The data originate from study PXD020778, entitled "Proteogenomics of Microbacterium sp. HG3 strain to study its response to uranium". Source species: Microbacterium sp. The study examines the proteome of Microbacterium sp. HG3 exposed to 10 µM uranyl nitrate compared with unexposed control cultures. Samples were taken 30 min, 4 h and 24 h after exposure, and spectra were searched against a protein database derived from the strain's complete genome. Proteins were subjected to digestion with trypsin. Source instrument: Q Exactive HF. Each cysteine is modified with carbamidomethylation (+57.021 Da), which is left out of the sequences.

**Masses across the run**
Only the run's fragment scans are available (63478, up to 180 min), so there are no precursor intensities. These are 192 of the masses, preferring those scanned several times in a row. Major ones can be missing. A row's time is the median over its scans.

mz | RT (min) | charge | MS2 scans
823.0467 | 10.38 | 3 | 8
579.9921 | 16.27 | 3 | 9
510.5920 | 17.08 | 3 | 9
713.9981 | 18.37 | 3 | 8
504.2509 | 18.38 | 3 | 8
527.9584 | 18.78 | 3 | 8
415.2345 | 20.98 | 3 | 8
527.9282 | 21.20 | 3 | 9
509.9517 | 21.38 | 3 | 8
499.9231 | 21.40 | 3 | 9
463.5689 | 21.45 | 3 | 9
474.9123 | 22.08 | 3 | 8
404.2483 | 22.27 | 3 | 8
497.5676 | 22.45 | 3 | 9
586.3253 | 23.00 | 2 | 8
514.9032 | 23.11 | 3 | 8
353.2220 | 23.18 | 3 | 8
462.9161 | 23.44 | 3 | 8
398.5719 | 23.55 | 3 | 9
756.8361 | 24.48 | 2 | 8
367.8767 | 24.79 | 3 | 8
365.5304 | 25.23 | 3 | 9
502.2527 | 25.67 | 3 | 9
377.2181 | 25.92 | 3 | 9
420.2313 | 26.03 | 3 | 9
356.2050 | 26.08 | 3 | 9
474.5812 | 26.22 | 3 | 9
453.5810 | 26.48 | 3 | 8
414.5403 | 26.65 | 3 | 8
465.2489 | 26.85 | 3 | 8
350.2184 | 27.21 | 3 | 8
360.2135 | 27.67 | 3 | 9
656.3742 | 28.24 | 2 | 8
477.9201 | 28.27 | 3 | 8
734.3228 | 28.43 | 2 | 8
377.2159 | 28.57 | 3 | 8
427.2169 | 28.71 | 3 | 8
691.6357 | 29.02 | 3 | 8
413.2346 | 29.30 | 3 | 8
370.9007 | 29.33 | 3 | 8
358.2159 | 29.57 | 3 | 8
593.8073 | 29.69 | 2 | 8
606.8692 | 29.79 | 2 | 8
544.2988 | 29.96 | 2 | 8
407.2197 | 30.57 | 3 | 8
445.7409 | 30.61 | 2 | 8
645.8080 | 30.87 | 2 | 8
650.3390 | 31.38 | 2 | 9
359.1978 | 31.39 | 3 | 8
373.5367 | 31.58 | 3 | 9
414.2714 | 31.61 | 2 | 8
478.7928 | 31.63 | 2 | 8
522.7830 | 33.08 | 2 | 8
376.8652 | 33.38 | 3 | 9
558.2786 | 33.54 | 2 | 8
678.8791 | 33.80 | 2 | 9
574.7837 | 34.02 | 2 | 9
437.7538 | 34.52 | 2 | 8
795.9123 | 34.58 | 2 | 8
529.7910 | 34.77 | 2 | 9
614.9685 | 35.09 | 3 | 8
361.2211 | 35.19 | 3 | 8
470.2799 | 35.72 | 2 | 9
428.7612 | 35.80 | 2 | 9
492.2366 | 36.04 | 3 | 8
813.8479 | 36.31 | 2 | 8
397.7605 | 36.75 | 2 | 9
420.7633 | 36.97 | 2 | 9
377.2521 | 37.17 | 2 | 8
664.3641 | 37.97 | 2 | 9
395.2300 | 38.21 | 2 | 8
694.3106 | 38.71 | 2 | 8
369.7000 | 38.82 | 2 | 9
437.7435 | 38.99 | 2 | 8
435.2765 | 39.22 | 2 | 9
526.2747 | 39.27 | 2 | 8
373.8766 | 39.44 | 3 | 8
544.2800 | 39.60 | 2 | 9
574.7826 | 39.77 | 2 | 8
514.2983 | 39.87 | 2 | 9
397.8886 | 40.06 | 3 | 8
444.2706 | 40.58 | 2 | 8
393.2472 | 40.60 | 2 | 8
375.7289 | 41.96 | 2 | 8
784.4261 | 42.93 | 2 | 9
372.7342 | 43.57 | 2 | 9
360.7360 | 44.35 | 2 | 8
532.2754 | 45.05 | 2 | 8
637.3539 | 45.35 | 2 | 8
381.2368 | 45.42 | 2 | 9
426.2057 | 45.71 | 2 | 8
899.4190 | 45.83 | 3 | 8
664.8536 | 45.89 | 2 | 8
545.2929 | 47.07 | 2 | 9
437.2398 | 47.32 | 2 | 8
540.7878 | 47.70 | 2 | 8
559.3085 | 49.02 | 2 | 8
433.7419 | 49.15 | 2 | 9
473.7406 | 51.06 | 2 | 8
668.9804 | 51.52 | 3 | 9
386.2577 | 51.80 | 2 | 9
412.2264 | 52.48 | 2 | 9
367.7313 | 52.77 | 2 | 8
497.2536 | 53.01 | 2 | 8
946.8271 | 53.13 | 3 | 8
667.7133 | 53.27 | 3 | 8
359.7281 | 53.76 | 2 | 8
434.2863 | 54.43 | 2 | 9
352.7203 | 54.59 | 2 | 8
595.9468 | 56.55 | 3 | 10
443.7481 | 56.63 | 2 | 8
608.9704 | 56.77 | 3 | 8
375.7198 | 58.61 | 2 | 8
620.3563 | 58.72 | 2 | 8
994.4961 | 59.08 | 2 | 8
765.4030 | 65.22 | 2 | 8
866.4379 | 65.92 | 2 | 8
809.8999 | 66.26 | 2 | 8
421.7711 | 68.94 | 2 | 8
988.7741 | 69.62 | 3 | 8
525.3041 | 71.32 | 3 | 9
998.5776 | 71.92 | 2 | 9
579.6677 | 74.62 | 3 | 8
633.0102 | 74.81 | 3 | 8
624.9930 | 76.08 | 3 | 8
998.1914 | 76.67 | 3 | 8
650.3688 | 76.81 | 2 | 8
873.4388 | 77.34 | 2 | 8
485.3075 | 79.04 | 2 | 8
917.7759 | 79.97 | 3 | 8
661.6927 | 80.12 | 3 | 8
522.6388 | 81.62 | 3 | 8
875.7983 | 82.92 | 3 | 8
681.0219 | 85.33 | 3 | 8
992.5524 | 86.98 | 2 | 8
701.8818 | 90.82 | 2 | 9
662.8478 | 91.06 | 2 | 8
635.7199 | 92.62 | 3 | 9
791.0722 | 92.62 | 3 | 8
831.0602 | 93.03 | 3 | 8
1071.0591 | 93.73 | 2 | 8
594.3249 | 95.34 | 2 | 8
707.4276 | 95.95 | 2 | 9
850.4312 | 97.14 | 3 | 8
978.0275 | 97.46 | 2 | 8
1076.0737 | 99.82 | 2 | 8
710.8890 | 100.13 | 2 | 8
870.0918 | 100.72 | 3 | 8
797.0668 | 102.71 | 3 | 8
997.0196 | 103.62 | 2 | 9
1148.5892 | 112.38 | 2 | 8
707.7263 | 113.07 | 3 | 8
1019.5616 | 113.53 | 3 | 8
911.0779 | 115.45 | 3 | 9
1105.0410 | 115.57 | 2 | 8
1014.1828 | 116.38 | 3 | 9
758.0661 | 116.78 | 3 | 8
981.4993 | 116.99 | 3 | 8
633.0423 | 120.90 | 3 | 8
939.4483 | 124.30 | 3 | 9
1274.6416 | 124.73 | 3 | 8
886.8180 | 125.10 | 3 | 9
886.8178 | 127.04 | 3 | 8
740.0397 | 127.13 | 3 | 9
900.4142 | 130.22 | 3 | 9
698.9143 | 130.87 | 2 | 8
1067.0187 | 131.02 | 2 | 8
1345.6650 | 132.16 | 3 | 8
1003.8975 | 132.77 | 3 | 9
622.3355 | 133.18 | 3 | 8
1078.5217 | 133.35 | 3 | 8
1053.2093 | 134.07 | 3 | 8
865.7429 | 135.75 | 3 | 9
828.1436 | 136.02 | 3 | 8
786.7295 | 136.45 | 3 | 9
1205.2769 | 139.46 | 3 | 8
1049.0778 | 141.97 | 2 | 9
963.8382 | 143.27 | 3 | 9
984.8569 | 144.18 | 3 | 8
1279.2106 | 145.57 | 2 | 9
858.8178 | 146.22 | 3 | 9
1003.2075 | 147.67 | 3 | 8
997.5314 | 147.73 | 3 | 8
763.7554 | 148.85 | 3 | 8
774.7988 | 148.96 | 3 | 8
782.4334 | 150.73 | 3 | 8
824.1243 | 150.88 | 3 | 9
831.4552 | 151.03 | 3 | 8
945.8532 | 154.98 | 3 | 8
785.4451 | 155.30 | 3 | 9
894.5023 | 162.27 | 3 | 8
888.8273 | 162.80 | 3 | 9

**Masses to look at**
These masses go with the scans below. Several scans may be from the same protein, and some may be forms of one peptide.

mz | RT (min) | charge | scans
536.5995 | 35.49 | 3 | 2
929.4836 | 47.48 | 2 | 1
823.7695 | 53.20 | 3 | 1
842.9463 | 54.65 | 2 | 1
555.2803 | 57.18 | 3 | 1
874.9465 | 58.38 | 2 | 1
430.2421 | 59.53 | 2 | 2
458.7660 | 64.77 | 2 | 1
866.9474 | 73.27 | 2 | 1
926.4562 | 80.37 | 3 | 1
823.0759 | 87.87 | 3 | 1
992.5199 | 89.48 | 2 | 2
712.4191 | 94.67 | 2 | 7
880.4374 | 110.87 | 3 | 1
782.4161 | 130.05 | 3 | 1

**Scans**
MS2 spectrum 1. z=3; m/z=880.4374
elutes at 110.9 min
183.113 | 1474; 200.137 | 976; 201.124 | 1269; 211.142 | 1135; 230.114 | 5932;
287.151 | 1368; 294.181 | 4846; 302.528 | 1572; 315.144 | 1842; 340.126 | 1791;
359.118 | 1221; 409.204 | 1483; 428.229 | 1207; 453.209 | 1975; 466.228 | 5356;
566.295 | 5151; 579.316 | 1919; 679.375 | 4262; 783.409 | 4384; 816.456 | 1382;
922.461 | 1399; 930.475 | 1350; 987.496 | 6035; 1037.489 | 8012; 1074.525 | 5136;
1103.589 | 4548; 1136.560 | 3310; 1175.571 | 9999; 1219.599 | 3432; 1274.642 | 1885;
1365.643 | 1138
Peak annotations: 1175.571 is y11, 1037.489 is b10, 987.496 is y9, 230.114 is internal TQ, 466.228 is y4, 566.295 is b5, 1074.525 is y10, 294.181 is y2, 783.409 is y7, 679.375 is b6, 1219.599 is b12-H2O, 1136.560 is b11, 453.209 is b4, 579.316 is y5, 1274.642 is y12, 340.126 is b3, 409.204 is y3, 183.113 is internal VT-H2O, 922.461 is b9, 930.475 is y8, 201.124 is internal VT, 359.118 is internal GDAD, 1365.643 is b13
Possible sequences:
1. SDHLLIGDADVTQVTSGFGFIGDFK	confident, 99%

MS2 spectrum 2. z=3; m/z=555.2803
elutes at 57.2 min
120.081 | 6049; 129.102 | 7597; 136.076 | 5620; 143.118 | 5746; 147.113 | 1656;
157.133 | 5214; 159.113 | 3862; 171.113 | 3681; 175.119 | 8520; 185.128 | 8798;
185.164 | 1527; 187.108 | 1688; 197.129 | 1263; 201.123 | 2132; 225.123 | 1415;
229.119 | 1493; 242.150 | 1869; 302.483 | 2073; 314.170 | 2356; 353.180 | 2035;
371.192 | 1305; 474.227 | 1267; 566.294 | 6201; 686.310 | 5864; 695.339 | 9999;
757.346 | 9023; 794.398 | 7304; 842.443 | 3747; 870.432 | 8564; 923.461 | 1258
Peak annotations: 695.339 is y5, 757.346 is b7, 185.128 is internal AL, 870.432 is b8, 175.119 is y1, 794.398 is y6, 566.294 is y4, 686.310 is b6, 136.076 is imm(Y), 157.133 is internal AL-CO, 201.123 is internal VE-CO, 229.119 is internal VE, 474.227 is b4
Possible sequences:
1. RTESPDALVEYVER	confident, 99%

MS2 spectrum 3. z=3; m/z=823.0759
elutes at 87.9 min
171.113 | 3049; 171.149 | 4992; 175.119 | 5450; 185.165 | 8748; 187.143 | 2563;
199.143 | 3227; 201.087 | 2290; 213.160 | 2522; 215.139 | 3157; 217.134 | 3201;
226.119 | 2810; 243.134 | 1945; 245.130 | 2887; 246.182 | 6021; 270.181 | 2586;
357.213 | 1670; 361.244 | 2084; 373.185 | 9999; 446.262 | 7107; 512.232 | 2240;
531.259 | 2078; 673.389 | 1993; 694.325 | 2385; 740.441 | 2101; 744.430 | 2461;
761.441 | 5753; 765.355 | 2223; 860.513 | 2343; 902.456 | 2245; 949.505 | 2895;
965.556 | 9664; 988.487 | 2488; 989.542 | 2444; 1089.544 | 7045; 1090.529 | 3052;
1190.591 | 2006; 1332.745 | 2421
Peak annotations: 373.185 is internal PFQ, 185.165 is a2, 446.262 is y4, 1089.544 is y10, 246.182 is y2, 213.160 is b2, 744.430 is y7, 694.325 is internal PFQSAY, 531.259 is internal PFQSA, 1190.591 is y11, 673.389 is y6, 357.213 is y3-H2O
Possible sequences:
1. LVPFQSAYAGGWTTDEAQVAEVK	probable, 90%

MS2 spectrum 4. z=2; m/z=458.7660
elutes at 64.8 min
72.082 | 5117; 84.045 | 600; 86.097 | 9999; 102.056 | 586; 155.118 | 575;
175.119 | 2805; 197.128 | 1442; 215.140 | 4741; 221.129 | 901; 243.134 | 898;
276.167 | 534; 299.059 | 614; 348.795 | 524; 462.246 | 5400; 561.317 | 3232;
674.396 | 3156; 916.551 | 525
Peak annotations: 86.097 is imm(L/I), 462.246 is y3, 72.082 is imm(V), 215.140 is a2, 561.317 is y4, 674.396 is y5, 175.119 is y1, 243.134 is b2, 84.045 is imm(E-H2O), 102.056 is a1, 276.167 is y2
Possible sequences:
1. ELLVWTR	confident, 99%

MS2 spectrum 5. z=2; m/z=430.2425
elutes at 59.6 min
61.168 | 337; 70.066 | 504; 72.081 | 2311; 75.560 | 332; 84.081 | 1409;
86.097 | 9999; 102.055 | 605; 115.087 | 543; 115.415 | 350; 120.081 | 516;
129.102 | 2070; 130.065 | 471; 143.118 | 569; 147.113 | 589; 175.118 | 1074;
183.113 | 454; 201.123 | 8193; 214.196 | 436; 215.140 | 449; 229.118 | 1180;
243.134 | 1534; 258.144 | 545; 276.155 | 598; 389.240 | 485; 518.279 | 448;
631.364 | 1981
Peak annotations: 86.097 is imm(L/I), 201.123 is a2, 129.102 is y1-H2O, 631.364 is y5, 243.134 is internal LE, 84.081 is imm(K-NH3), 229.118 is b2, 102.055 is imm(E), 276.155 is y2, 147.113 is y1, 258.144 is y2-H2O, 389.240 is y3, 215.140 is internal LE-CO, 518.279 is y4
Possible sequences:
1. DLLELEK	confident, 99%

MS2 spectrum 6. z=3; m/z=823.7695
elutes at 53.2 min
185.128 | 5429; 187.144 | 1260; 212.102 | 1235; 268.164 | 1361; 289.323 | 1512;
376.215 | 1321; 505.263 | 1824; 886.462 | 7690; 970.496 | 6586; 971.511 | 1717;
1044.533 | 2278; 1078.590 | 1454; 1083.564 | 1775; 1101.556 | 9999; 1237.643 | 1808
Peak annotations: 1101.556 is y11, 886.462 is y8, 970.496 is b9, 185.128 is b2, 1044.533 is y10, 505.263 is y4, 1237.643 is b12-H2O, 376.215 is y3, 212.102 is internal PN
Possible sequences:
1. AIVDGRETQIATLGGTPNVAEQTK	probable, 90%

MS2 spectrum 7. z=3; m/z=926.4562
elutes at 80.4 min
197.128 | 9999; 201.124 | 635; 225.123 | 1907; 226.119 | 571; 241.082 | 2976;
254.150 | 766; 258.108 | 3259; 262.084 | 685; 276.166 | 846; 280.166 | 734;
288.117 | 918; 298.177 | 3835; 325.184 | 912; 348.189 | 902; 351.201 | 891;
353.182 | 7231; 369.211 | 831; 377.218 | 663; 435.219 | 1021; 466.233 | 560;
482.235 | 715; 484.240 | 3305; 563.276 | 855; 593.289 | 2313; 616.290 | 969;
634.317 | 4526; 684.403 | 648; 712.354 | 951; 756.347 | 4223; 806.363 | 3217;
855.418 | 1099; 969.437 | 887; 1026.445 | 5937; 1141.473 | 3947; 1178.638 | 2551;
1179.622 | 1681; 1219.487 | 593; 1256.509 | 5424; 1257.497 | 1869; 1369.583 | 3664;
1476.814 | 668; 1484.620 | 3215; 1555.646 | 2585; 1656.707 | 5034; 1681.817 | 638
Peak annotations: 197.128 is a2, 353.182 is b3, 756.347 is y8, 593.289 is y7, 225.123 is b2, 855.418 is y9, 435.219 is y5, 616.290 is internal PAYFH, 325.184 is a3, 348.189 is y4
Possible sequences:
1. [-17.0265]-QLQEPAYFHPDKDGSLLVYGTSGSGK	probable, 90%

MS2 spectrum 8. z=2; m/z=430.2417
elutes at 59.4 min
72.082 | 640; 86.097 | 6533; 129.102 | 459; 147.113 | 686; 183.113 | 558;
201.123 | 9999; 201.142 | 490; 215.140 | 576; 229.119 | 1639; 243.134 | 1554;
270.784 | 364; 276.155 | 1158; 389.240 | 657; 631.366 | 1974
Same precursor as scan 5 and at about the same time. Shared peaks include that scan's b2, y1, y2, y3 and y5.
Peak annotations: 201.123 is a2, 86.097 is imm(L/I), 631.366 is y5, 229.119 is b2, 243.134 is internal LE, 276.155 is y2, 147.113 is y1, 389.240 is y3, 215.140 is internal LE-CO, 129.102 is y1-H2O
Possible sequences:
1. DLLELEK	confident, 99%

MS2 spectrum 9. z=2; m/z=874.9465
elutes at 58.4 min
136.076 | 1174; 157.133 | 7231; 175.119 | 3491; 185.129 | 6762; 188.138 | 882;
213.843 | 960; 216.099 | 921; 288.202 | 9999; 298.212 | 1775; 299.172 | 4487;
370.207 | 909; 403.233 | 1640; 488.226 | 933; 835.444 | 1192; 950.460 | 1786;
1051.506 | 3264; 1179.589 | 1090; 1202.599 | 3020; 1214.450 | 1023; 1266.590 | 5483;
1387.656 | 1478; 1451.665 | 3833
Peak annotations: 288.202 is y2, 157.133 is a2, 185.129 is b2, 1266.590 is y11, 299.172 is internal IGQ, 1451.665 is y13, 175.119 is y1, 1051.506 is y9, 1202.599 is y11-CH4SO, 950.460 is y8, 298.212 is b3, 403.233 is y3, 835.444 is y7, 216.099 is internal QS
Possible sequences:
1. AIIGQSQTDAM[+15.9949]TLDLR	confident, 99%

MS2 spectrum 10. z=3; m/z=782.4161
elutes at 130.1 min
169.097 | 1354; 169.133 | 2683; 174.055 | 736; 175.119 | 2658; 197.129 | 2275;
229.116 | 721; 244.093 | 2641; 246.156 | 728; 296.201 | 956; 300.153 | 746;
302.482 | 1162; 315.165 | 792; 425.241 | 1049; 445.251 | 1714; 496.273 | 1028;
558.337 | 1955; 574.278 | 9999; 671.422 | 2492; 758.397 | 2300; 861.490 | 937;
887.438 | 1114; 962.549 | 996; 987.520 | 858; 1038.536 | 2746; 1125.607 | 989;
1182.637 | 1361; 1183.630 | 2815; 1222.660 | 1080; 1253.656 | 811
Peak annotations: 574.278 is y5, 169.133 is internal PV-CO, 175.119 is y1, 244.093 is b3, 758.397 is y7, 197.129 is internal PV, 1182.637 is y11, 169.097 is internal AP, 887.438 is y8, 425.241 is internal PVVE, 1253.656 is y12, 300.153 is internal VEA, 229.116 is internal VE
Possible sequences:
1. GADVGVYALFVAPVVEALPAACR	probable, 90%

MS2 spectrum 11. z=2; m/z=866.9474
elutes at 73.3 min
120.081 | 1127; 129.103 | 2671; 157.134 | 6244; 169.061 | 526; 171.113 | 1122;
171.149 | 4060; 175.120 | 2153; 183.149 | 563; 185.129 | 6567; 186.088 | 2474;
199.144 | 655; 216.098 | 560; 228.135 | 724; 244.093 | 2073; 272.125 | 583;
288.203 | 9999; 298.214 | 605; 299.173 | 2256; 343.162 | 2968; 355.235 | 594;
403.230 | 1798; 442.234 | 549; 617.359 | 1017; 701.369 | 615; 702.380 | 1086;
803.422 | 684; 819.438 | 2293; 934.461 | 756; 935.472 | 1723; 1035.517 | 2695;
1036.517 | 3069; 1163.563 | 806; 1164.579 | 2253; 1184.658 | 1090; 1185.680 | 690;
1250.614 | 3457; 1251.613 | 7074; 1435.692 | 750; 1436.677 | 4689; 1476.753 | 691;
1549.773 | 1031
Compared with scan 9, the neutral mass is about 16.00 Da lighter. Recurring here: scan 9's b2, b3, y1, y2 and y3. Moved by the same mass: that scan's y7 to 819.438, y8 to 934.461, y9 to 1035.517, y11 to 1250.614, y13 to 1435.692.
Peak annotations: 288.203 is y2, 185.129 is b2, 157.134 is a2, 1250.614 is y11, 1036.517 is y9 iso1, 1035.517 is y9, 186.088 is internal GQ, 819.438 is y7, 299.173 is internal IGQ, 175.120 is y1, 403.230 is y3, 171.113 is internal IG, 617.359 is y5, 1163.563 is y10, 934.461 is y8, 1435.692 is y13, 298.214 is b3, 355.235 is b4, 216.098 is internal QS
Possible sequences:
1. AIIGQSQTDAMTLDLR	confident, 99%

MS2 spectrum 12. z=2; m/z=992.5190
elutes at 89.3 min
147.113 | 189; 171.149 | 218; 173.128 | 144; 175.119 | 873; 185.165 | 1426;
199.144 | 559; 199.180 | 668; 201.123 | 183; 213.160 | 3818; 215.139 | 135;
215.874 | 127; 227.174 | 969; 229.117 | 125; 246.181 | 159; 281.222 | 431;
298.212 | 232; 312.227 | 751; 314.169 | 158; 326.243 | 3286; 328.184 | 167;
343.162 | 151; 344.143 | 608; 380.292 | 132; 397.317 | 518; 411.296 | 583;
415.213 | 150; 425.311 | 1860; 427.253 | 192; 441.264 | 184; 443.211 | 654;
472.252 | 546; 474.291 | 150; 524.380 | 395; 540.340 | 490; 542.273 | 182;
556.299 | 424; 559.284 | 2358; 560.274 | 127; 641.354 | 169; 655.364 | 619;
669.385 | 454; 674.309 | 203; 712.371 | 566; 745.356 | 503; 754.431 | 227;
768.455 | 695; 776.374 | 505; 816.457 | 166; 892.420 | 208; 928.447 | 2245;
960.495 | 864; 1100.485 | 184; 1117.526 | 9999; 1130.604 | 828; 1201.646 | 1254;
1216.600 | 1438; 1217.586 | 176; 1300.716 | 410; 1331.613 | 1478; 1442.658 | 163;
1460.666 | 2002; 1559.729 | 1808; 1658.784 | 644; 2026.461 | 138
Peak annotations: 1117.526 is y10, 213.160 is b2, 326.243 is b3, 559.284 is y5, 1460.666 is y13, 425.311 is b4, 1559.729 is y14, 1331.613 is y12, 1216.600 is y11, 185.165 is a2, 175.119 is y1, 312.227 is internal IVV, 768.455 is b7, 443.211 is internal VVED, 1658.784 is y15, 344.143 is internal VED, 199.144 is internal VV, 472.252 is y4, 397.317 is a4, 745.356 is y7, 524.380 is b5, 171.149 is internal VV-CO, 892.420 is y8, 674.309 is y6, 201.123 is internal VE-CO, 328.184 is internal VVE, 1442.658 is y13-H2O, 229.117 is internal VE
Possible sequences:
1. VLIVVEDVPQFADSPAER	confident, 99%
Another precursor seems to contribute: LILTNEVAGLGSAGDVVEVK [z=2] - 147.113 is y1, 227.174 is b2, 246.181 is y2, 474.291 is y4, 960.495 is y10, 1130.604 is y12, 1201.646 is y13, 1300.716 is y14

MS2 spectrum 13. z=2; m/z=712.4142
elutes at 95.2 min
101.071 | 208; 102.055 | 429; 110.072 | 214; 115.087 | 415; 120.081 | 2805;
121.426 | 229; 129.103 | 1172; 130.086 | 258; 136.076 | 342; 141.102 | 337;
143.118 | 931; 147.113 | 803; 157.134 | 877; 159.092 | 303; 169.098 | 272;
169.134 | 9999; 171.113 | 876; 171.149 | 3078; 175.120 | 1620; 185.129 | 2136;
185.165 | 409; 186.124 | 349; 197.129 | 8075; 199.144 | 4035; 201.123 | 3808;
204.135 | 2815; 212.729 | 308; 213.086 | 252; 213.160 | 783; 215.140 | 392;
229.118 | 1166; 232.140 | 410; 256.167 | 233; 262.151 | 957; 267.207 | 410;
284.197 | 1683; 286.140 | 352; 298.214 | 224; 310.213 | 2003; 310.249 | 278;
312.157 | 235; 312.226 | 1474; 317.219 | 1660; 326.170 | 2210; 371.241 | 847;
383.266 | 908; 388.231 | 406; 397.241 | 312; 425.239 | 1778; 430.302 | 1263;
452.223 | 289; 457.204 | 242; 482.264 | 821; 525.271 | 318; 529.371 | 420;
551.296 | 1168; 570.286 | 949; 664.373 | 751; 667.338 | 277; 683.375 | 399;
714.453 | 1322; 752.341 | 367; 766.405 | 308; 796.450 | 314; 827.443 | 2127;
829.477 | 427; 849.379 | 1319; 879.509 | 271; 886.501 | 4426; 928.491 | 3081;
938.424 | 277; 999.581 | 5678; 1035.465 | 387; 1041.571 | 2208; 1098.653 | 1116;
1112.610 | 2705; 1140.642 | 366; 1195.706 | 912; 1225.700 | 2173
Peak annotations: 999.581 is y10, 886.501 is y9, 201.123 is a2, 204.135 is y2, 326.170 is b3, 310.213 is internal LPV, 425.239 is b4, 284.197 is internal LLG, 317.219 is y3, 714.453 is y7, 430.302 is y4, 129.103 is y1-H2O, 229.118 is b2, 1098.653 is y11, 1195.706 is y12, 482.264 is internal PVLGD, 147.113 is y1, 829.477 is y8, 529.371 is y5, 286.140 is internal LGD, 186.124 is y2-H2O, 130.086 is y1-NH3, 101.071 is imm(Q)
Possible sequences:
1. DLPVLGDGQVLLGK	confident, 99%
Another precursor seems to contribute: VVIALTYIYGVGR [z=2] - 175.120 is y1, 199.144 is b2, 232.140 is y2, 312.226 is b3, 383.266 is b4, 388.231 is y4, 551.296 is y5, 664.373 is y6, 827.443 is y7, 928.491 is y8, 1041.571 is y9, 1112.610 is y10, 1225.700 is y11

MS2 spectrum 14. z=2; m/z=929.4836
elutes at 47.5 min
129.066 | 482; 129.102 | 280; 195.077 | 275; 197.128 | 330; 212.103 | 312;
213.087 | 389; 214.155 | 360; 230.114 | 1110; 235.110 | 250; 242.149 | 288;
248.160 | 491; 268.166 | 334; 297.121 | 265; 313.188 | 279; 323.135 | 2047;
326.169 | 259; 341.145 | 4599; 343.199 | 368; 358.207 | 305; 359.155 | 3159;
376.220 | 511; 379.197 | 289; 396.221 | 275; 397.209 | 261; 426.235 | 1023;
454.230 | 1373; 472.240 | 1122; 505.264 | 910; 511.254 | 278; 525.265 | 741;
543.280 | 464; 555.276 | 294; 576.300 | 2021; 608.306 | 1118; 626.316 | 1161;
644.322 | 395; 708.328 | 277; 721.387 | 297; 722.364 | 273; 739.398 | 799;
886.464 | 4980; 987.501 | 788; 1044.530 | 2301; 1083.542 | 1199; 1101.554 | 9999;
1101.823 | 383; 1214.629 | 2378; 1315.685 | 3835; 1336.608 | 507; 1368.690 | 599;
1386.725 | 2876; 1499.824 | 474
Compared with scan 6, the neutral mass is about 611.33 Da lighter. The peaks in common include scan 6's y3, y4, y8, y10 and y11. Moved by the same mass: scan 6's b9 to 359.155 (b3 here).
Peak annotations: 1101.554 is y11, 886.464 is y8, 341.145 is b3-H2O, 1315.685 is y13, 359.155 is b3, 1386.725 is y14, 1214.629 is y12, 1044.530 is y10, 576.300 is y5, 454.230 is b4-H2O, 1083.542 is y11-H2O, 626.316 is b6-H2O, 472.240 is b4, 230.114 is internal TQ, 505.264 is y4, 739.398 is b7-H2O, 987.501 is y9, 525.265 is b5-H2O, 376.220 is y3, 248.160 is y2, 1499.824 is y15, 543.280 is b5, 644.322 is b6, 213.087 is b2-H2O, 343.199 is internal TQI, 214.155 is internal QI-CO, 212.103 is internal PN, 358.207 is y3-H2O, 242.149 is internal QI, 129.102 is y1-H2O, 313.188 is internal QIA, 511.254 is internal PNVAE
Possible sequences:
1. ETQIATLGGTPNVAEQTK	confident, 99%

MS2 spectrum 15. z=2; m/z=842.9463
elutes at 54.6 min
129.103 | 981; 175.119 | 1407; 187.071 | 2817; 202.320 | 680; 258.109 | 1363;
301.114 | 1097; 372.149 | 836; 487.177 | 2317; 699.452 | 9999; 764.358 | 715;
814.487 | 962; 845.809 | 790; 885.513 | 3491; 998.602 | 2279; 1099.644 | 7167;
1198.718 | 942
Peak annotations: 699.452 is y6, 1099.644 is y10, 885.513 is y8, 187.071 is b2, 487.177 is b5, 998.602 is y9, 175.119 is y1, 258.109 is b3, 301.114 is internal AND, 814.487 is y7, 1198.718 is y11, 372.149 is b4
Possible sequences:
1. DAANDVTIADPLVSKR	confident, 99%

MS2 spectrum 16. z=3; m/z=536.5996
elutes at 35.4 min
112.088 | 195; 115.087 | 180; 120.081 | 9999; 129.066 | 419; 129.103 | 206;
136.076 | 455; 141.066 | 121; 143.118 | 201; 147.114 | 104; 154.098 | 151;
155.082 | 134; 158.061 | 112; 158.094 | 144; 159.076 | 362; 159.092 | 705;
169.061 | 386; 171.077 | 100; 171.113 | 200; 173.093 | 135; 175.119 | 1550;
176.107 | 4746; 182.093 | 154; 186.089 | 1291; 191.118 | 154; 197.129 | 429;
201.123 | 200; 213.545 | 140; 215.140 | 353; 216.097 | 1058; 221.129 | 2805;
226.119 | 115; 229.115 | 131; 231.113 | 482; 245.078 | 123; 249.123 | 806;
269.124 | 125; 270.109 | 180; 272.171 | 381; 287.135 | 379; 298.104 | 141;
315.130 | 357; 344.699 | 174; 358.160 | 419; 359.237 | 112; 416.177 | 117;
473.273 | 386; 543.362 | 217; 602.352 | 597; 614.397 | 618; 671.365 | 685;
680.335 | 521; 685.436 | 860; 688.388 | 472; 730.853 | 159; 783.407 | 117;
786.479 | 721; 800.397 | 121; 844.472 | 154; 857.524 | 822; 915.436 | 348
Peak annotations: 120.081 is imm(F), 221.129 is a2, 175.119 is y1, 186.089 is internal GQ, 249.123 is b2, 671.365 is y5-NH3, 680.335 is y11²⁺, 231.113 is b2-H2O, 688.388 is y5, 136.076 is imm(Y), 358.160 is internal ELD, 272.171 is y2, 159.076 is internal TG, 315.130 is internal GQE, 915.436 is y7-NH3, 112.088 is imm(R-NH3), 344.699 is y5²⁺, 730.853 is y12²⁺, 158.094 is y1-NH3, 245.078 is internal DE, 141.066 is internal TG-H2O, 800.397 is y6-NH3, 416.177 is internal TGQE
Possible sequences:
1. FTGQELDEPRYPR	probable, 90%
Another precursor seems to contribute: TNATAAALIAR [z=2] - 216.097 is b2, 287.135 is b3, 359.237 is y3, 543.362 is y5, 614.397 is y6, 685.436 is y7, 786.479 is y8, 857.524 is y9

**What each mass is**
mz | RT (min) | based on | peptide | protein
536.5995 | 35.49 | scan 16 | FTGQELDEPRYPR | Cell division protein FtsK (A0A4Y4B7H6)
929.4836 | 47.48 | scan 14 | ETQIATLGGTPNVAEQTK | Cell division protein FtsK (A0A4Y4B7H6)
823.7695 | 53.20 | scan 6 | AIVDGRETQIATLGGTPNVAEQTK | Cell division protein FtsK (A0A4Y4B7H6)
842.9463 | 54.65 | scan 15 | DAANDVTIADPLVSKR | Cell division protein FtsK (A0A4Y4B7H6)
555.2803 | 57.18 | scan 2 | RTESPDALVEYVER | Cell division protein FtsK (A0A4Y4B7H6)
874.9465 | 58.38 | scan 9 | AIIGQSQTDAM[+15.9949]TLDLR | Cell division protein FtsK (A0A4Y4B7H6)
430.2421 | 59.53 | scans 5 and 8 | DLLELEK | Cell division protein FtsK (A0A4Y4B7H6)
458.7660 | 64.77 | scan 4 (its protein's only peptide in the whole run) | ELLVWTR | Uncharacterized protein (A0A4Y4B561) (rests on one peptide)
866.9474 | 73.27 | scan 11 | AIIGQSQTDAMTLDLR | Cell division protein FtsK (A0A4Y4B7H6)
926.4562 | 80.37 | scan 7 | [-17.0265]-QLQEPAYFHPDKDGSLLVYGTSGSGK | Cell division protein FtsK (A0A4Y4B7H6)
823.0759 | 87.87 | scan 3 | LVPFQSAYAGGWTTDEAQVAEVK | Cell division protein FtsK (A0A4Y4B7H6)
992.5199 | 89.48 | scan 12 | VLIVVEDVPQFADSPAER | Cell division protein FtsK (A0A4Y4B7H6)
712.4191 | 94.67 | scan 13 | DLPVLGDGQVLLGK | Cell division protein FtsK (A0A4Y4B7H6)
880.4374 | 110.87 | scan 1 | SDHLLIGDADVTQVTSGFGFIGDFK | Cell division protein FtsK (A0A4Y4B7H6)
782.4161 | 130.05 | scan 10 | GADVGVYALFVAPVVEALPAACR | a variant or close relative of Cell division protein FtsK (A0A4Y4B7H6)

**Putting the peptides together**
- Scans 1, 2, 3, 5, 6, 7, 8, 9, 10, 11, 12, 13, 14, 15 and 16: 13 peptides of Cell division protein FtsK (MLI01_16240, A0A4Y4B7H6, Microbacterium maritypicum) or of its close relatives.